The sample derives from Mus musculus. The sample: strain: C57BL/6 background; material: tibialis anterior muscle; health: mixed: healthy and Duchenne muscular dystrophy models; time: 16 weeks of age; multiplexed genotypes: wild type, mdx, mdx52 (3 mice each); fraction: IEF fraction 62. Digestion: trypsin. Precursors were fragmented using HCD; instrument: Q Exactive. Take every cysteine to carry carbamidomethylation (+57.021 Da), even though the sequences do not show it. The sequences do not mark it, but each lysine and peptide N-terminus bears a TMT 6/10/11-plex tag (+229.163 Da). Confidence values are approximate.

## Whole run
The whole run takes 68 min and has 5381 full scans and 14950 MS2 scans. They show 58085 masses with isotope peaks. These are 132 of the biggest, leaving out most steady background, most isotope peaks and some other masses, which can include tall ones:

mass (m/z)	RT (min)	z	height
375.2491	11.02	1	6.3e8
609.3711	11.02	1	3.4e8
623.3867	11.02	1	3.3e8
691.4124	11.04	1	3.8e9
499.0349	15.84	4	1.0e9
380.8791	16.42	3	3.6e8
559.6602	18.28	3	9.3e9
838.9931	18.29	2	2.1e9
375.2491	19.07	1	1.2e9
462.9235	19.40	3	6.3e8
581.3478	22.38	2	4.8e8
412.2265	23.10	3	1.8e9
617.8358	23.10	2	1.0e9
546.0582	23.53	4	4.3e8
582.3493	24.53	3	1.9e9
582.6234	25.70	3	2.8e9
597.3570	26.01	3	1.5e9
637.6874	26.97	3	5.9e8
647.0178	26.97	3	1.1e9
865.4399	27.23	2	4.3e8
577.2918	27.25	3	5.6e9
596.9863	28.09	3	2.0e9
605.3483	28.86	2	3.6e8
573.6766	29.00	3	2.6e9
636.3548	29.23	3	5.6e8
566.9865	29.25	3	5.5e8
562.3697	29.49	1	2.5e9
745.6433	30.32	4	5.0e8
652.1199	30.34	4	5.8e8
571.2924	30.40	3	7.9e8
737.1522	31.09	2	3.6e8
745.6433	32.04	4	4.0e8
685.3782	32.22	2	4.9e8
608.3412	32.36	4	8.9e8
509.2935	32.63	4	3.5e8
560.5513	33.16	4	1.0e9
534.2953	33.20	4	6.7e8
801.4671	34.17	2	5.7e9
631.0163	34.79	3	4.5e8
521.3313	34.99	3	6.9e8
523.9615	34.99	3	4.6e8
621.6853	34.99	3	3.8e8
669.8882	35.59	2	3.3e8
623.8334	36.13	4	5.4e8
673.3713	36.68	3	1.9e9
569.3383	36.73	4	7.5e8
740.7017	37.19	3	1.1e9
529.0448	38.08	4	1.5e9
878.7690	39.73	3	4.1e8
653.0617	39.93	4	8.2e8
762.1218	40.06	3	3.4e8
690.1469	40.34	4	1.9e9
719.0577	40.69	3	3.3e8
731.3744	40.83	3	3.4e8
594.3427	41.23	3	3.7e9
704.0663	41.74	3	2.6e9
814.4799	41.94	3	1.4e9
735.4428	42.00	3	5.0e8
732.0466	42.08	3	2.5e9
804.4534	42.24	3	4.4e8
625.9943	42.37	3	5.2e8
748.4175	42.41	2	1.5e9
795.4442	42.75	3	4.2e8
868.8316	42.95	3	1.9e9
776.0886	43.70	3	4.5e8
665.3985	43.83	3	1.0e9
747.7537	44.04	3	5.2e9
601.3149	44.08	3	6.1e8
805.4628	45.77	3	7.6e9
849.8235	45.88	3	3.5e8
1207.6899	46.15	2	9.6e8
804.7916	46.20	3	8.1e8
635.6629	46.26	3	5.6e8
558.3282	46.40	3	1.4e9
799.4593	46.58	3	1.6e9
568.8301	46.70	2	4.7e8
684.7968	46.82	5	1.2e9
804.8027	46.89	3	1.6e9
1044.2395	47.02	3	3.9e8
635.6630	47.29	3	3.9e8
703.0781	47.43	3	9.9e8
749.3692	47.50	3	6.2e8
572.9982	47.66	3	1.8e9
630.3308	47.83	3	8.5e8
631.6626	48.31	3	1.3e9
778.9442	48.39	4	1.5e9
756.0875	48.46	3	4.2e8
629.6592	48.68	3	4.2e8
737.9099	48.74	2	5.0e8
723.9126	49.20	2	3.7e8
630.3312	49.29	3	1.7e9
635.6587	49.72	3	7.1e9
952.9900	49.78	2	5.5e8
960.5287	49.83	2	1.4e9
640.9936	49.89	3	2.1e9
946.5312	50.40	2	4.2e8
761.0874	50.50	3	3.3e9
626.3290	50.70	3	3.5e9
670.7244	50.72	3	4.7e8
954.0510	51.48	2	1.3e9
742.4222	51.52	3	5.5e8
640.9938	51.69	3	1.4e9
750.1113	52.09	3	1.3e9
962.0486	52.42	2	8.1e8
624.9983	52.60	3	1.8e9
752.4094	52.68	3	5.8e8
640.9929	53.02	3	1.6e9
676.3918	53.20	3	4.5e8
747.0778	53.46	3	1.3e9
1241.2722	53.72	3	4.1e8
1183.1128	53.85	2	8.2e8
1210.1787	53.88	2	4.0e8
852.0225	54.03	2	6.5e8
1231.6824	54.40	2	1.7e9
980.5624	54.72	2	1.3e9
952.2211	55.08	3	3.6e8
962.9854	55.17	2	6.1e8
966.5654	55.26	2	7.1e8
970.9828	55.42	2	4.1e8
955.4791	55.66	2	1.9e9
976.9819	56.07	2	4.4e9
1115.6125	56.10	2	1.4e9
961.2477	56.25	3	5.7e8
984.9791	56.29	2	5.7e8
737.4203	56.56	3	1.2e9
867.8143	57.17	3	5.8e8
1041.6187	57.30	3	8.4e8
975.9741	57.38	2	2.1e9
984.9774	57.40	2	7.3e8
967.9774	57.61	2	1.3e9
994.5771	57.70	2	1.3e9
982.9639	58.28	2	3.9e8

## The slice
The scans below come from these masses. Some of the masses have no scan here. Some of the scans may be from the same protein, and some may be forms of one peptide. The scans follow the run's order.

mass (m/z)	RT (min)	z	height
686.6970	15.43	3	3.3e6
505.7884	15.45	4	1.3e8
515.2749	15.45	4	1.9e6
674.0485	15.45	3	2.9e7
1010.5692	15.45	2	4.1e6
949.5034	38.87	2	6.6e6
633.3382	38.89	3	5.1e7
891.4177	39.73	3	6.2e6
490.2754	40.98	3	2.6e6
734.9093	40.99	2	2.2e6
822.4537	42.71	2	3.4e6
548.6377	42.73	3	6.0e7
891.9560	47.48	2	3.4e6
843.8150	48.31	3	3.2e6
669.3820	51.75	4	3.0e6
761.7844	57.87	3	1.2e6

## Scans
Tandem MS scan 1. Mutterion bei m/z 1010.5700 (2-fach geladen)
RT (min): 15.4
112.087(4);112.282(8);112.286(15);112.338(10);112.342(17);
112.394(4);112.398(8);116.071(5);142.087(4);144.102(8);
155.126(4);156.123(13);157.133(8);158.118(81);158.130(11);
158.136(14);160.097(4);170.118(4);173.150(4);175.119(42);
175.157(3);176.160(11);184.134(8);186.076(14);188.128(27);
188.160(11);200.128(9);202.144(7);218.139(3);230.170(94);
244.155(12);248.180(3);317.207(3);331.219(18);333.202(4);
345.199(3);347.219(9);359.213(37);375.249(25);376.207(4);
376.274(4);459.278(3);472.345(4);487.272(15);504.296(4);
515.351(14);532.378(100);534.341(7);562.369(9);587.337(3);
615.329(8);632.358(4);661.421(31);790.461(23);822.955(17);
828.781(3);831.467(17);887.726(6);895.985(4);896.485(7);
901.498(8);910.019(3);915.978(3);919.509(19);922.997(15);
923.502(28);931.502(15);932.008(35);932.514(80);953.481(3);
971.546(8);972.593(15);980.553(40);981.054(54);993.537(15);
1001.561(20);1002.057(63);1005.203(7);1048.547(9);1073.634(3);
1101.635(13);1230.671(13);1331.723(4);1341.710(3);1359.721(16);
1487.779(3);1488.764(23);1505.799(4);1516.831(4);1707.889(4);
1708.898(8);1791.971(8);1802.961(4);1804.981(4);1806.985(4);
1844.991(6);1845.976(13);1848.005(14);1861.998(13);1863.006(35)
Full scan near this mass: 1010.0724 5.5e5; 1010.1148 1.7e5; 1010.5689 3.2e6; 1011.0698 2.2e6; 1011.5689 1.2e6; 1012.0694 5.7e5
Best match: EQQKEEEEKR, probability 99%
Protein: Motile sperm domain-containing protein 1 (Mospd1, Q8VEL0)
Peak assignments:
| m/z | ion |
|---|---|
| 112.087 | R-NH3 immonium |
| 175.119 | y1 |
| 230.170 | intact tag |
| 331.219 | a1 |
| 359.213 | b1 |
| 459.278 | a2 |
| 487.272 | b2 |
| 515.351 | y2-NH3 |
| 532.378 | y2 |
| 587.337 | a3 |
| 615.329 | b3 |
| 661.421 | y3 |
| 790.461 | y4 |
| 822.955 | y9-NH3²⁺ |
| 831.467 | y9²⁺ |
| 901.498 | y5-H2O |
| 919.509 | y5 |
| 923.502 | b9²⁺ |
| 972.593 | b4 |
| 1001.561 | precursor-H2O²⁺ |
| 1002.057 | precursor-NH3²⁺ |
| 1048.547 | y6 |
| 1073.634 | a5 |
| 1101.635 | b5 |
| 1230.671 | b6 |
| 1331.723 | a7 |
| 1341.710 | b7-H2O |
| 1359.721 | b7 |
| 1488.764 | b8 |
| 1516.831 | y8-NH3 |

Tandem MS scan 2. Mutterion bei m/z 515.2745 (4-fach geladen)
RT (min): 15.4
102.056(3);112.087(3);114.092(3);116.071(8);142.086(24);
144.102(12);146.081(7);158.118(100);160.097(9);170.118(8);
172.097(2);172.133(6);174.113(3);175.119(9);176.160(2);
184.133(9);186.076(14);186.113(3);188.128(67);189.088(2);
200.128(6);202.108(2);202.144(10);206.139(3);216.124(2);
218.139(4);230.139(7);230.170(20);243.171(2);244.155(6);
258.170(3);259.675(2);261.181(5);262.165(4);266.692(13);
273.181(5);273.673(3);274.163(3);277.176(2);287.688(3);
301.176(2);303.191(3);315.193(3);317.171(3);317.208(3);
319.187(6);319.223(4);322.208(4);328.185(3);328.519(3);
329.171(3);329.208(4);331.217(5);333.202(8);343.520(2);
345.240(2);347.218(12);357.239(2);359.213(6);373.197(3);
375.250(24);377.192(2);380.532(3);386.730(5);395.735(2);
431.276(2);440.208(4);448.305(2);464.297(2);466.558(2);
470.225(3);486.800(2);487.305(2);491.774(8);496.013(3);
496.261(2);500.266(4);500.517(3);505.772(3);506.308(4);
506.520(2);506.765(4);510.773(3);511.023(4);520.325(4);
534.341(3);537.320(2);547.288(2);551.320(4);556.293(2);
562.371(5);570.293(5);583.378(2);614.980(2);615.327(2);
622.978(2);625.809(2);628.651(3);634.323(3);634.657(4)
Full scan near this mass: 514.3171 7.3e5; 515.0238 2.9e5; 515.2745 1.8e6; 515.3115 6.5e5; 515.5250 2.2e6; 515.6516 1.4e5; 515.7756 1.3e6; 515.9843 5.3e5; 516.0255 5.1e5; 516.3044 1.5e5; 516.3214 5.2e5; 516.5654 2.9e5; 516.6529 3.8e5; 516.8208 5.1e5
Best match: EQQKEEEEKR with a calcium ion in place of two protons (+37.947 Da); the site is not settled, probability 40%; something unlisted, probability 60%
Protein: Motile sperm domain-containing protein 1 (Mospd1, Q8VEL0), if the peptide is right
Peak assignments:
| m/z | ion |
|---|---|
| 102.056 | E immonium |
| 112.087 | R-NH3 immonium |
| 175.119 | y1 |
| 230.170 | intact tag |
| 266.692 | y2²⁺ |
| 322.208 | y3-H2O²⁺ |
| 331.217 | y3²⁺ |
| 359.213 | b1 |
| 386.730 | y4-H2O²⁺ |
| 395.735 | y4²⁺ |
| 486.800 | b4²⁺ |
| 487.305 | b4²⁺ 13C |
| 510.773 | precursor-H2O⁴⁺ |
| 511.023 | precursor-NH3⁴⁺ |
| 570.293 | b5²⁺ |
| 615.327 | b3 |
| 625.809 | b6-H2O²⁺ |

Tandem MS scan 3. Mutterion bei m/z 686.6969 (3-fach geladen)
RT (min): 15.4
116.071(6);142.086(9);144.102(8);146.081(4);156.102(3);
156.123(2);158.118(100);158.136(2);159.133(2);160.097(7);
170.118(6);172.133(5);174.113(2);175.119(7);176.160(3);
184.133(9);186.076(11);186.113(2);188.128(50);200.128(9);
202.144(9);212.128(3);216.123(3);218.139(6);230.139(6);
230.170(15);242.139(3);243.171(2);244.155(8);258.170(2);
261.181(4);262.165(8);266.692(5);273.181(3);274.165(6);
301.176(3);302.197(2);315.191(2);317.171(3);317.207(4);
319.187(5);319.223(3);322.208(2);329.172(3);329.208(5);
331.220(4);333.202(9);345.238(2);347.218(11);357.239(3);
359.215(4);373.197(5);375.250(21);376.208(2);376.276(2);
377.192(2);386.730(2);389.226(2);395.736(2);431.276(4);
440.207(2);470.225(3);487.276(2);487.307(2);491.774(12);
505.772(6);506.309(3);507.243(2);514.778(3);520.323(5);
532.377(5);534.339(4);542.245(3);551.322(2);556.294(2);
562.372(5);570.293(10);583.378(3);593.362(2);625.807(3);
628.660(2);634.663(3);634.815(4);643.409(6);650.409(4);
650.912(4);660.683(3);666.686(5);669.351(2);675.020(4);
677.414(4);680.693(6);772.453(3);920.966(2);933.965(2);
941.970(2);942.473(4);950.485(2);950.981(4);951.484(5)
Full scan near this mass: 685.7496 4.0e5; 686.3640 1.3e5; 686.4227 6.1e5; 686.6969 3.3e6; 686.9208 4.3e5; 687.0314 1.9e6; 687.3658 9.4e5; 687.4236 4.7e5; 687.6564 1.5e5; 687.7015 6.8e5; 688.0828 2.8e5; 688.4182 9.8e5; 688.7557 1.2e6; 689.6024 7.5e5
Best match: EQQKEEEEKR, carrying a calcium ion in place of two protons (+37.947 Da) at an undetermined site, probability 40%; something unlisted, probability 60%
Protein: Motile sperm domain-containing protein 1 (Mospd1, Q8VEL0), if the peptide is right
Peak assignments:
| m/z | ion |
|---|---|
| 175.119 | y1 |
| 230.170 | intact tag |
| 266.692 | y2²⁺ |
| 322.208 | y3-H2O²⁺ |
| 331.220 | a1 |
| 359.215 | b1 |
| 386.730 | y4-H2O²⁺ |
| 395.736 | y4²⁺ |
| 487.276 | b2 |
| 532.377 | y2 |
| 570.293 | b5²⁺ |
| 625.807 | b6-H2O²⁺ |
| 634.815 | b6²⁺ |
| 643.409 | y3-H2O |
| 680.693 | precursor-H2O³⁺ |
| 772.453 | y4-H2O |
| 933.965 | b9-NH3²⁺ |

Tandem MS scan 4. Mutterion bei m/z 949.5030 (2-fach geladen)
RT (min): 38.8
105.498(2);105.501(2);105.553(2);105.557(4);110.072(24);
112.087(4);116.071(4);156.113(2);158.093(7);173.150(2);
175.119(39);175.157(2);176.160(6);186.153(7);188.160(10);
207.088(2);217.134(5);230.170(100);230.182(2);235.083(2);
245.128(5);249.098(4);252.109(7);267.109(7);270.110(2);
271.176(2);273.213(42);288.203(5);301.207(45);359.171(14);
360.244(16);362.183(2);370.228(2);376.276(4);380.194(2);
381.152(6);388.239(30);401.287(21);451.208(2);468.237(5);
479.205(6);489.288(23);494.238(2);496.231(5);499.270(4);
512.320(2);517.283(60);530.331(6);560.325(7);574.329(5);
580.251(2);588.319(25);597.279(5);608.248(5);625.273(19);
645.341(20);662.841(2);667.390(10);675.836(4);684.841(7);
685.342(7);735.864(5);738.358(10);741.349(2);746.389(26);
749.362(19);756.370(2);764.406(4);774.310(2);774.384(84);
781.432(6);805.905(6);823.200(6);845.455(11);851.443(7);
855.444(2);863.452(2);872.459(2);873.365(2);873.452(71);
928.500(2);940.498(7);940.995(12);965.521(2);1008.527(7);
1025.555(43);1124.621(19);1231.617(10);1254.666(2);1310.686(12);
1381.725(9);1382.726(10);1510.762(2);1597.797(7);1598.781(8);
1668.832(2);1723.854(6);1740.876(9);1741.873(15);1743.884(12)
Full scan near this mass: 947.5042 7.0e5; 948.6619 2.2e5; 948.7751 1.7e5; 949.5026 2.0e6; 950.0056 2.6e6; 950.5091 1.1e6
Best match: ASEAGEVPFNHEILR, probability 99%
Protein: COP9 signalosome complex subunit 6 (Cops6, O88545)
Peak assignments:
| m/z | ion |
|---|---|
| 110.072 | H immonium |
| 112.087 | R-NH3 immonium |
| 158.093 | y1-NH3 |
| 175.119 | y1 |
| 217.134 | internal PF-CO |
| 230.170 | intact tag |
| 245.128 | internal PF |
| 249.098 | internal HE-H2O |
| 252.109 | internal NH |
| 267.109 | internal HE |
| 271.176 | y2-NH3 |
| 273.213 | a1 |
| 288.203 | y2 |
| 301.207 | b1 |
| 359.171 | internal PFN |
| 360.244 | a2 |
| 362.183 | internal HEI-H2O |
| 370.228 | b2-H2O |
| 380.194 | internal HEI |
| 381.152 | internal NHE |
| 388.239 | b2 |
| 401.287 | y3 |
| 489.288 | a3 |
| 494.238 | internal NHEI |
| 496.231 | internal PFNH |
| 499.270 | b3-H2O |
| 512.320 | y4-H2O |
| 517.283 | b3 |
| 530.331 | y4 |
| 560.325 | a4 |
| 588.319 | b4 |
| 625.273 | internal PFNHE |
| 645.341 | b5 |
| 667.390 | y5 |
| 675.836 | b11-H2O²⁺ |
| 684.841 | b11²⁺ |
| 685.342 | b11²⁺ 13C |
| 738.358 | internal PFNHEI |
| 746.389 | a6 |
| 749.362 | b12²⁺ |
| 756.370 | b6-H2O |
| 764.406 | y6-NH3 |
| 774.384 | b6 |
| 781.432 | y6 |
| 805.905 | b13²⁺ |
| 845.455 | a7 |
| 855.444 | b7-H2O |
| 873.452 | b7 |
| 928.500 | y7 |
| 940.498 | precursor-H2O²⁺ |
| 940.995 | precursor-NH3²⁺ |
| 1008.527 | y8-NH3 |
| 1025.555 | y8 |
| 1124.621 | y9 |
| 1231.617 | b10 |
| 1310.686 | y11 |
| 1381.725 | y12 |
| 1382.726 | y12 13C |
| 1510.762 | y13 |
| 1597.797 | y14 |

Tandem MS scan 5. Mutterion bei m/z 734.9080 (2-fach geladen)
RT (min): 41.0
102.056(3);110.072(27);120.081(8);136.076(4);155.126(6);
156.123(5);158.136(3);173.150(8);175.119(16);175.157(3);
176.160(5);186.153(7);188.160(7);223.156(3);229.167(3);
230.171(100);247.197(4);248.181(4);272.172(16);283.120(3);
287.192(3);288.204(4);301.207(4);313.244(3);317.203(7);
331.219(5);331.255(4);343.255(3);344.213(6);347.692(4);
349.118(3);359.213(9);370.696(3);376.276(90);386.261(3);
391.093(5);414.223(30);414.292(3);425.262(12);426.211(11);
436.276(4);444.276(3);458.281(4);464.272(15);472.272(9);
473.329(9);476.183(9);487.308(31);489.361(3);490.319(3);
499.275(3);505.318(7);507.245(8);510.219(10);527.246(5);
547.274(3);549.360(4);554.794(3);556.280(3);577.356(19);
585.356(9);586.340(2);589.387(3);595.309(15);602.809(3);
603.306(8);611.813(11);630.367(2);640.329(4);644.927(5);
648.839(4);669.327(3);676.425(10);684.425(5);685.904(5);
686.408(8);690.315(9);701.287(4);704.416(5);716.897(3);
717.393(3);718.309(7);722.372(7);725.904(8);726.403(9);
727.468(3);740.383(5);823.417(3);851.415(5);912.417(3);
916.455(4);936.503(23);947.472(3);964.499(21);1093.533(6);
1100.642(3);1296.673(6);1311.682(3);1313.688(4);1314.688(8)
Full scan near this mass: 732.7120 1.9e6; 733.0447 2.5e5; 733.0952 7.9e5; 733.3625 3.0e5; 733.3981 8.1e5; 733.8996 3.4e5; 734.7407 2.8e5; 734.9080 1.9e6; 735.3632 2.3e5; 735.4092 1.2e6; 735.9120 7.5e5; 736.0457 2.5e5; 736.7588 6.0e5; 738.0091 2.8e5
Best match: NQLVEIEK with a calcium ion in place of two protons (+37.947 Da); the site is not settled, probability 90%
Protein: Haptoglobin (Hp, Q61646)
Peak assignments:
| m/z | ion |
|---|---|
| 102.056 | E immonium |
| 230.171 | intact tag |
| 344.213 | b1 |
| 376.276 | y1 |
| 444.276 | a2 |
| 472.272 | b2 |
| 487.308 | y2-H2O |
| 499.275 | y6²⁺ |
| 505.318 | y2 |
| 554.794 | y7-NH3²⁺ |
| 585.356 | b3 |
| 684.425 | b4 |
| 725.904 | precursor-H2O²⁺ |
| 726.403 | precursor-H2O²⁺ 13C |
| 823.417 | a5 |
| 851.415 | b5 |
| 936.503 | a6 |
| 947.472 | b6-NH3 |
| 964.499 | b6 |
| 1093.533 | b7 |

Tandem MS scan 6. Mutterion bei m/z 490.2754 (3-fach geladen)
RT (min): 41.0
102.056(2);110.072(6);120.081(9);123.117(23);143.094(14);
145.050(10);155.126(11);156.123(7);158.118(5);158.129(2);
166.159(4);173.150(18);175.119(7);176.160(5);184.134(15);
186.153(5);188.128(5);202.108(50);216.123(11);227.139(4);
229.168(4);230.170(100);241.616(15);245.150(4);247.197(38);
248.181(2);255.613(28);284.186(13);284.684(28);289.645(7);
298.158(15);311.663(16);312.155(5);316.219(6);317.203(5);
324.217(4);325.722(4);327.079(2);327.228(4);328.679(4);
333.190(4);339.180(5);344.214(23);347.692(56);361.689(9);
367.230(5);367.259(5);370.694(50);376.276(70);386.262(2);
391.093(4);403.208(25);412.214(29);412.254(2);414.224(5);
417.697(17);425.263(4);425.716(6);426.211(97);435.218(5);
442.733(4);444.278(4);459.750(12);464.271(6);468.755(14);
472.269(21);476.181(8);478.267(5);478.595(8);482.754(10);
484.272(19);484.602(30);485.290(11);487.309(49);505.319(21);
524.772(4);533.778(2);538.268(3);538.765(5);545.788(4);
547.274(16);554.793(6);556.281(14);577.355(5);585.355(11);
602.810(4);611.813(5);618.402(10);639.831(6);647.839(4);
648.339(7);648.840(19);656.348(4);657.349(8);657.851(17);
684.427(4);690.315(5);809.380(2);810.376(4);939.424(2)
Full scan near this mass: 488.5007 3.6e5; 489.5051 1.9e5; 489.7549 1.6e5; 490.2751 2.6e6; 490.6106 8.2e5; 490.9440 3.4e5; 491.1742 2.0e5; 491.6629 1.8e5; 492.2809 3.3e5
Same neutral mass as scan 5, at another charge and at about the same time. Recurring here: scan 5's b1, b2, b3, b4, y1 and y2.
Best match: NQLVEIEK plus a calcium ion in place of two protons (+37.947 Da), site not determined, probability 90%
Protein: Haptoglobin (Hp, Q61646)
Peak assignments:
| m/z | ion |
|---|---|
| 102.056 | E immonium |
| 230.170 | intact tag |
| 316.219 | a1 |
| 344.214 | b1 |
| 376.276 | y1 |
| 442.733 | y5²⁺ |
| 444.278 | a2 |
| 472.269 | b2 |
| 484.272 | precursor-H2O³⁺ |
| 484.602 | precursor-NH3³⁺ |
| 487.309 | y2-H2O |
| 505.319 | y2 |
| 554.793 | y7-NH3²⁺ |
| 585.355 | b3 |
| 618.402 | y3 |
| 684.427 | b4 |

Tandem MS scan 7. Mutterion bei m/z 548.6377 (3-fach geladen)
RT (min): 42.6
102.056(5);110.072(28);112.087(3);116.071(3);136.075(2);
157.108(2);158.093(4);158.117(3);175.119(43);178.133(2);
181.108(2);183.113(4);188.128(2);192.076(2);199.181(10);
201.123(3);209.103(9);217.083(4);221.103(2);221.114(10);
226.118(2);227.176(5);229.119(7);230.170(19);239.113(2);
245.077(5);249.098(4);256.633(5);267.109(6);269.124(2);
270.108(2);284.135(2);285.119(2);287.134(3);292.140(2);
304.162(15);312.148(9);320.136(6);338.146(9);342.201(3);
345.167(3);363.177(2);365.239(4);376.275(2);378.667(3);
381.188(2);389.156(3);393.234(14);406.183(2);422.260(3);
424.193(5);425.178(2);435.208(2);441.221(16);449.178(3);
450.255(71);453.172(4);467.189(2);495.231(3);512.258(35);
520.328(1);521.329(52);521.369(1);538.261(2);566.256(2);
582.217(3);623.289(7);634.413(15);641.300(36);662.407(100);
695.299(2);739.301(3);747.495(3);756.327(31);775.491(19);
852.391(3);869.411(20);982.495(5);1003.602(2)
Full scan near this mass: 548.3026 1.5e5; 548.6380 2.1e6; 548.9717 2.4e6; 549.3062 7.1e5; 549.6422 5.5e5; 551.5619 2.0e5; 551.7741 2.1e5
Best match: YGVIILDEAHER, probability 99%
Protein: ATP-dependent RNA helicase DHX15 (Dhx15, O35286)
Peak assignments:
| m/z | ion |
|---|---|
| 102.056 | E immonium |
| 110.072 | H immonium |
| 112.087 | R-NH3 immonium |
| 136.075 | Y immonium |
| 157.108 | y1-H2O |
| 158.093 | y1-NH3 |
| 175.119 | y1 |
| 181.108 | internal AH-CO |
| 199.181 | internal II-CO |
| 201.123 | internal LD-CO |
| 209.103 | internal AH |
| 217.083 | internal DE-CO |
| 221.114 | y3²⁺ |
| 227.176 | internal II |
| 229.119 | internal LD |
| 230.170 | intact tag |
| 239.113 | internal HE-CO |
| 245.077 | internal DE |
| 249.098 | internal HE-H2O |
| 256.633 | y4²⁺ |
| 267.109 | internal HE |
| 287.134 | y2-NH3 |
| 304.162 | y2 |
| 312.148 | y5-H2O²⁺ |
| 320.136 | internal EAH-H2O |
| 338.146 | internal EAH |
| 342.201 | internal ILD |
| 365.239 | a1 |
| 378.667 | y6²⁺ |
| 393.234 | b1 |
| 422.260 | a2 |
| 424.193 | y3-NH3 |
| 435.208 | y7²⁺ |
| 441.221 | y3 |
| 450.255 | b2 |
| 453.172 | internal DEAH |
| 467.189 | internal EAHE |
| 495.231 | y4-NH3 |
| 512.258 | y4 |
| 521.329 | a3 |
| 623.289 | y5-H2O |
| 634.413 | a4 |
| 641.300 | y5 |
| 662.407 | b4 |
| 739.301 | y6-NH3 |
| 747.495 | a5 |
| 756.327 | y6 |
| 775.491 | b5 |
| 852.391 | y7-NH3 |
| 869.411 | y7 |
| 982.495 | y8 |
| 1003.602 | b7 |

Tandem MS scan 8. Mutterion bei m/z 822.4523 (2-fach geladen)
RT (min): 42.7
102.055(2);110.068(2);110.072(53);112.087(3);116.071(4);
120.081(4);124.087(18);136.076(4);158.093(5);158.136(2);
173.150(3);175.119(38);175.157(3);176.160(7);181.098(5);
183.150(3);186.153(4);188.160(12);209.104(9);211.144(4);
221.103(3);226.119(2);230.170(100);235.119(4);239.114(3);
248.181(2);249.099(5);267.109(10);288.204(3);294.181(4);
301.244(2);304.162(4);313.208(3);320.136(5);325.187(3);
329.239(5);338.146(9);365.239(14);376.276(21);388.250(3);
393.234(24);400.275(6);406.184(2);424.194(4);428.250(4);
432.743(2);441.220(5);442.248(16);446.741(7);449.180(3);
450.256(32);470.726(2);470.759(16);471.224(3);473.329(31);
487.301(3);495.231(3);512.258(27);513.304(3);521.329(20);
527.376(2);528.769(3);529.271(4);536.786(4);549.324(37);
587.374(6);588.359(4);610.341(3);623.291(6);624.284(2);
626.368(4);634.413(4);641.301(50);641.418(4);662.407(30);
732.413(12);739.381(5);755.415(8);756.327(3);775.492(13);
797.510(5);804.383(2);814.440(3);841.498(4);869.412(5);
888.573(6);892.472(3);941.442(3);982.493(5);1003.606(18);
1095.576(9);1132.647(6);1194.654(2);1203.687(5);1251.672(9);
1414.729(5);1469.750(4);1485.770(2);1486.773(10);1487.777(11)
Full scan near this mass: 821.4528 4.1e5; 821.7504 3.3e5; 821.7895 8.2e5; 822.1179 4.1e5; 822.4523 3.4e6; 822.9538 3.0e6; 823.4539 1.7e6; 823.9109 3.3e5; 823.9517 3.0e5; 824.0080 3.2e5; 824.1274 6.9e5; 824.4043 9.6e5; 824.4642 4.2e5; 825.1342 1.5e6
Same neutral mass as scan 7, in a different charge state and at about the same time. Recurring here: that scan's y1, y2, y3, y4, y5, y6, y7 and y8.
Best match: YGVIILDEAHER, probability 99%
Protein: ATP-dependent RNA helicase DHX15 (Dhx15, O35286)
Peak assignments:
| m/z | ion |
|---|---|
| 102.055 | E immonium |
| 110.072 | H immonium |
| 112.087 | R-NH3 immonium |
| 136.076 | Y immonium |
| 158.093 | y1-NH3 |
| 175.119 | y1 |
| 209.104 | internal AH |
| 230.170 | intact tag |
| 239.114 | internal HE-CO |
| 249.099 | internal HE-H2O |
| 267.109 | internal HE |
| 304.162 | y2 |
| 320.136 | internal EAH-H2O |
| 338.146 | internal EAH |
| 365.239 | a1 |
| 393.234 | b1 |
| 424.194 | y3-NH3 |
| 441.220 | y3 |
| 450.256 | b2 |
| 495.231 | y4-NH3 |
| 512.258 | y4 |
| 521.329 | a3 |
| 549.324 | b3 |
| 623.291 | y5-H2O |
| 634.413 | a4 |
| 641.301 | y5 |
| 662.407 | b4 |
| 756.327 | y6 |
| 775.492 | b5 |
| 869.412 | y7 |
| 888.573 | b6 |
| 982.493 | y8 |
| 1003.606 | b7 |
| 1095.576 | y9 |
| 1132.647 | b8 |
| 1194.654 | y10 |
| 1203.687 | b9 |
| 1251.672 | y11 |

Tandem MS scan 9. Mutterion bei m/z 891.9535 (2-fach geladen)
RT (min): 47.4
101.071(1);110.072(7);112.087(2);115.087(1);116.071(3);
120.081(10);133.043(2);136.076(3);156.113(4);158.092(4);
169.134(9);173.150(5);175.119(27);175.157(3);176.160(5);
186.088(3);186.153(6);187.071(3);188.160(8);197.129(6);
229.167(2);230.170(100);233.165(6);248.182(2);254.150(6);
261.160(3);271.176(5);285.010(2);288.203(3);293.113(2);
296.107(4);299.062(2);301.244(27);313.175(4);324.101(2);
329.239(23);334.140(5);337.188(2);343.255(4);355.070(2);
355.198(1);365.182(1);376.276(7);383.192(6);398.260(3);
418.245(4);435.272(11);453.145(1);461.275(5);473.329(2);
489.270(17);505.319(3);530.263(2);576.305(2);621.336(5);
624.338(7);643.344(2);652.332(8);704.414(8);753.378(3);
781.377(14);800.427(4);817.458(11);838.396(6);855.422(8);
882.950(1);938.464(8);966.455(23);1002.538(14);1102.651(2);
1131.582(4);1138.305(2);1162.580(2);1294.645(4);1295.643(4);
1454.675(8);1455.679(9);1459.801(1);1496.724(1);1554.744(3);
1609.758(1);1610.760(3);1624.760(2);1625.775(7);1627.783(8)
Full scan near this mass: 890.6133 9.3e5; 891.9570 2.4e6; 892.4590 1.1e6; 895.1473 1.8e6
Best match: VCYEGQPVGEFIR, probability 99%
Protein: Glycerol-3-phosphate dehydrogenase [NAD(+)], cytoplasmic (Gpd1, P13707)
Peak assignments:
| m/z | ion |
|---|---|
| 101.071 | Q immonium |
| 112.087 | R-NH3 immonium |
| 120.081 | F immonium |
| 133.043 | C(cam) immonium |
| 136.076 | Y immonium |
| 158.092 | y1-NH3 |
| 169.134 | internal PV-CO |
| 175.119 | y1 |
| 186.088 | internal GQ |
| 187.071 | internal EG |
| 197.129 | internal PV |
| 230.170 | intact tag |
| 233.165 | internal FI-CO |
| 254.150 | internal PVG |
| 261.160 | internal FI |
| 271.176 | y2-NH3 |
| 288.203 | y2 |
| 293.113 | internal YE |
| 296.107 | internal CY-CO |
| 301.244 | a1 |
| 324.101 | internal CY |
| 329.239 | b1 |
| 334.140 | internal GEF |
| 383.192 | internal PVGE |
| 418.245 | y3-NH3 |
| 435.272 | y3 |
| 453.145 | internal CYE |
| 461.275 | a2 |
| 489.270 | b2 |
| 530.263 | internal PVGEF |
| 621.336 | y5 |
| 624.338 | a3 |
| 643.344 | internal PVGEFI |
| 652.332 | b3 |
| 753.378 | a4 |
| 781.377 | b4 |
| 800.427 | y7-NH3 |
| 817.458 | y7 |
| 838.396 | b5 |
| 882.950 | precursor-H2O²⁺ |
| 938.464 | a6 |
| 966.455 | b6 |
| 1002.538 | y9 |
| 1131.582 | y10 |
| 1162.580 | b8 |
| 1294.645 | y11 |
| 1295.643 | y11 13C |
| 1454.675 | y12 |
| 1455.679 | y12 13C |

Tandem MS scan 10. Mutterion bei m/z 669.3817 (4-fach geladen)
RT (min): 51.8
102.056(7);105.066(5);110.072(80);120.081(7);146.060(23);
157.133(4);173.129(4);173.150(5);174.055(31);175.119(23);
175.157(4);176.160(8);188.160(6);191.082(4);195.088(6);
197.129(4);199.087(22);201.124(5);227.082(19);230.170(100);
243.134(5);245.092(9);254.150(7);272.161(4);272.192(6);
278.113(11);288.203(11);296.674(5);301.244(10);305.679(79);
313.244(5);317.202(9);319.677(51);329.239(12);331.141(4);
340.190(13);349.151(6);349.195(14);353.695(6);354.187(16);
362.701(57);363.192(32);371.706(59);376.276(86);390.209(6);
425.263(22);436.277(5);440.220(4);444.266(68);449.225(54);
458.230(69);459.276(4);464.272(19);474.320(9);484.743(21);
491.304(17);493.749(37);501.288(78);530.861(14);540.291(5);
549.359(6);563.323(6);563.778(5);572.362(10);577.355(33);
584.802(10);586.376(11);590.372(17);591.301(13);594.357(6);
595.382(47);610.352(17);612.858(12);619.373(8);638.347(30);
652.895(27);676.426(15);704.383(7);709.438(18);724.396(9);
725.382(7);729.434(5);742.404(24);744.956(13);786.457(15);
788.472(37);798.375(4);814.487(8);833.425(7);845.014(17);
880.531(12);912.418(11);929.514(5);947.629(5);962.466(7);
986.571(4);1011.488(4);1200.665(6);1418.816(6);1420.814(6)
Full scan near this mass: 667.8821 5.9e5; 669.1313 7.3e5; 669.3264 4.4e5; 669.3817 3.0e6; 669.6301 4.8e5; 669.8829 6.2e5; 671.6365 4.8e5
Best match: VDGHSW[Trp->Kynurenin]ALSAIDELKVDK, probability 90%
Protein: Nuclear pore complex protein Nup155 (Nup155, Q99P88)
Peak assignments:
| m/z | ion |
|---|---|
| 102.056 | E immonium |
| 110.072 | H immonium |
| 173.129 | internal LS-CO |
| 195.088 | internal GH |
| 201.124 | internal LS |
| 230.170 | intact tag |
| 243.134 | internal EL |
| 254.150 | internal ALS-H2O |
| 272.161 | internal ALS |
| 278.113 | internal SW[Trp->Kynurenin] |
| 301.244 | a1 |
| 319.677 | b4²⁺ |
| 329.239 | b1 |
| 331.141 | internal SW[Trp->Kynurenin]A-H2O |
| 349.151 | internal SW[Trp->Kynurenin]A |
| 354.187 | b5-H2O²⁺ |
| 363.192 | b5²⁺ |
| 376.276 | y1 |
| 444.266 | b2 |
| 449.225 | b6-H2O²⁺ |
| 458.230 | b6²⁺ |
| 474.320 | y4²⁺ |
| 484.743 | b7-H2O²⁺ |
| 491.304 | y2 |
| 493.749 | b7²⁺ |
| 501.288 | b3 |
| 530.861 | y5²⁺ |
| 572.362 | y3-H2O |
| 584.802 | b9-H2O²⁺ |
| 586.376 | y6-H2O²⁺ |
| 590.372 | y3 |
| 595.382 | y6²⁺ |
| 610.352 | a4 |
| 638.347 | b4 |
| 652.895 | y7²⁺ |
| 709.438 | y8²⁺ |
| 725.382 | b5 |
| 744.956 | y9²⁺ |
| 788.472 | y10²⁺ |
| 845.014 | y11²⁺ |
| 880.531 | y12²⁺ |
| 947.629 | y4 |

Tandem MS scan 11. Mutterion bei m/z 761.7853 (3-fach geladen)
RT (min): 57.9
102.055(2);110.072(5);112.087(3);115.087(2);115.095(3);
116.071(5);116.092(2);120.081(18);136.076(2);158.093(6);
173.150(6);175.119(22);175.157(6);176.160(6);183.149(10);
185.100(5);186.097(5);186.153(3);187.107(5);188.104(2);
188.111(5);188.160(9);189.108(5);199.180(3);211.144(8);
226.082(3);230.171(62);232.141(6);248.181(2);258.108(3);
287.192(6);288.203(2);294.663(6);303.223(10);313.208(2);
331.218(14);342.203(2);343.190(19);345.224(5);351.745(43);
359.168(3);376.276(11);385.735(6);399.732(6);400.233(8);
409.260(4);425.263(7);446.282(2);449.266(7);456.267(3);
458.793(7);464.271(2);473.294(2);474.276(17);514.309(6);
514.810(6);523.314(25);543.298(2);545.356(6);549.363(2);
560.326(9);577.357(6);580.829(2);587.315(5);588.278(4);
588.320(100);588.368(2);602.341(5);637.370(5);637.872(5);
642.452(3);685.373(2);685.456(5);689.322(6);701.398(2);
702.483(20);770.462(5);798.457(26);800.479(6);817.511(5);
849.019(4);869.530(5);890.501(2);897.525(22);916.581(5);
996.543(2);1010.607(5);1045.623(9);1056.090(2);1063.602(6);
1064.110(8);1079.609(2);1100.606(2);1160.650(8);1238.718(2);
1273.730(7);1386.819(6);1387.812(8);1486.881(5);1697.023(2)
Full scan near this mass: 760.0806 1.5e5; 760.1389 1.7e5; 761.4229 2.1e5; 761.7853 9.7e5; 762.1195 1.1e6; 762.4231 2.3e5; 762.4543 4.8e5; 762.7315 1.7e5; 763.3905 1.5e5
Best match: TE[Methyl]NPLVLIDEVDKIGR, probability 90%
Protein: Lon protease homolog, mitochondrial (Lonp1, Q8CGK3)
Peak assignments:
| m/z | ion |
|---|---|
| 102.055 | E immonium |
| 112.087 | R-NH3 immonium |
| 158.093 | y1-NH3 |
| 175.119 | y1 |
| 183.149 | internal PL-CO |
| 211.144 | internal PL |
| 230.171 | intact tag |
| 232.141 | y2 |
| 258.108 | internal E[Methyl]N |
| 303.223 | a1 |
| 331.218 | b1 |
| 342.203 | internal LID |
| 345.224 | y3 |
| 351.745 | y4²⁺ |
| 409.260 | y5²⁺ |
| 446.282 | a2 |
| 456.267 | b2-H2O |
| 458.793 | y6²⁺ |
| 473.294 | internal DK |
| 474.276 | b2 |
| 514.309 | y7-H2O²⁺ |
| 514.810 | y7-H2O²⁺ 13C |
| 523.314 | y7²⁺ |
| 560.326 | a3 |
| 580.829 | y8²⁺ |
| 588.320 | b3 |
| 637.370 | y9²⁺ |
| 637.872 | y9²⁺ 13C |
| 685.373 | b4 |
| 685.456 | y4-NH3 |
| 702.483 | y4 |
| 770.462 | a5 |
| 798.457 | b5 |
| 800.479 | y5-NH3 |
| 817.511 | y5 |
| 869.530 | a6 |
| 897.525 | b6 |
| 916.581 | y6 |
| 1010.607 | b7 |
| 1045.623 | y7 |
| 1160.650 | y8 |
| 1238.718 | b9 |
| 1273.730 | y9 |
| 1386.819 | y10 |
| 1387.812 | y10 13C |

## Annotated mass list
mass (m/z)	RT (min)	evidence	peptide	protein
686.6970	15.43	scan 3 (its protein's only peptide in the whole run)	EQQKEEEEKR with a calcium ion in place of two protons (+37.947 Da) (unlocalised) (only a guess)	Mospd1, if the peptide is right (rests on one peptide)
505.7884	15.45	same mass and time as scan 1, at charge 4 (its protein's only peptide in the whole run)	EQQKEEEEKR	Mospd1 (rests on one peptide)
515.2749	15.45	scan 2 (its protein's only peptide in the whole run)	EQQKEEEEKR + a calcium ion in place of two protons (+37.947 Da) (site open) (only a guess)	Mospd1, if the peptide is right (rests on one peptide)
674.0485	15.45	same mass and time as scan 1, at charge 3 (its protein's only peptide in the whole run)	EQQKEEEEKR	Mospd1 (rests on one peptide)
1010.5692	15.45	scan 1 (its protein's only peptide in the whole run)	EQQKEEEEKR	Mospd1 (rests on one peptide)
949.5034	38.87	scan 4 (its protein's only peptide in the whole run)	ASEAGEVPFNHEILR	Cops6 (rests on one peptide)
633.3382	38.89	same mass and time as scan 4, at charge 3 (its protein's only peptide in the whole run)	ASEAGEVPFNHEILR	Cops6 (rests on one peptide)
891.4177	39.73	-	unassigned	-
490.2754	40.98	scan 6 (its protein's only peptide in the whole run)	NQLVEIEK, carrying a calcium ion in place of two protons (+37.947 Da) at an undetermined site	Hp (rests on one peptide)
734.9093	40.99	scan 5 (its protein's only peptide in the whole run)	NQLVEIEK with a calcium ion in place of two protons (+37.947 Da); the site is not settled	Hp (rests on one peptide)
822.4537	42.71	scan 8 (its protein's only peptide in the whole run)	YGVIILDEAHER	Dhx15 (rests on one peptide)
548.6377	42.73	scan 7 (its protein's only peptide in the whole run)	YGVIILDEAHER	Dhx15 (rests on one peptide)
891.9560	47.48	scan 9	VCYEGQPVGEFIR	Gpd1
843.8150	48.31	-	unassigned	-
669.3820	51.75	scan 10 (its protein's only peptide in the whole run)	VDGHSW[Trp->Kynurenin]ALSAIDELKVDK	Nup155 (rests on one peptide)
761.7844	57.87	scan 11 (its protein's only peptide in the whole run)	TE[Methyl]NPLVLIDEVDKIGR	Lonp1 (rests on one peptide)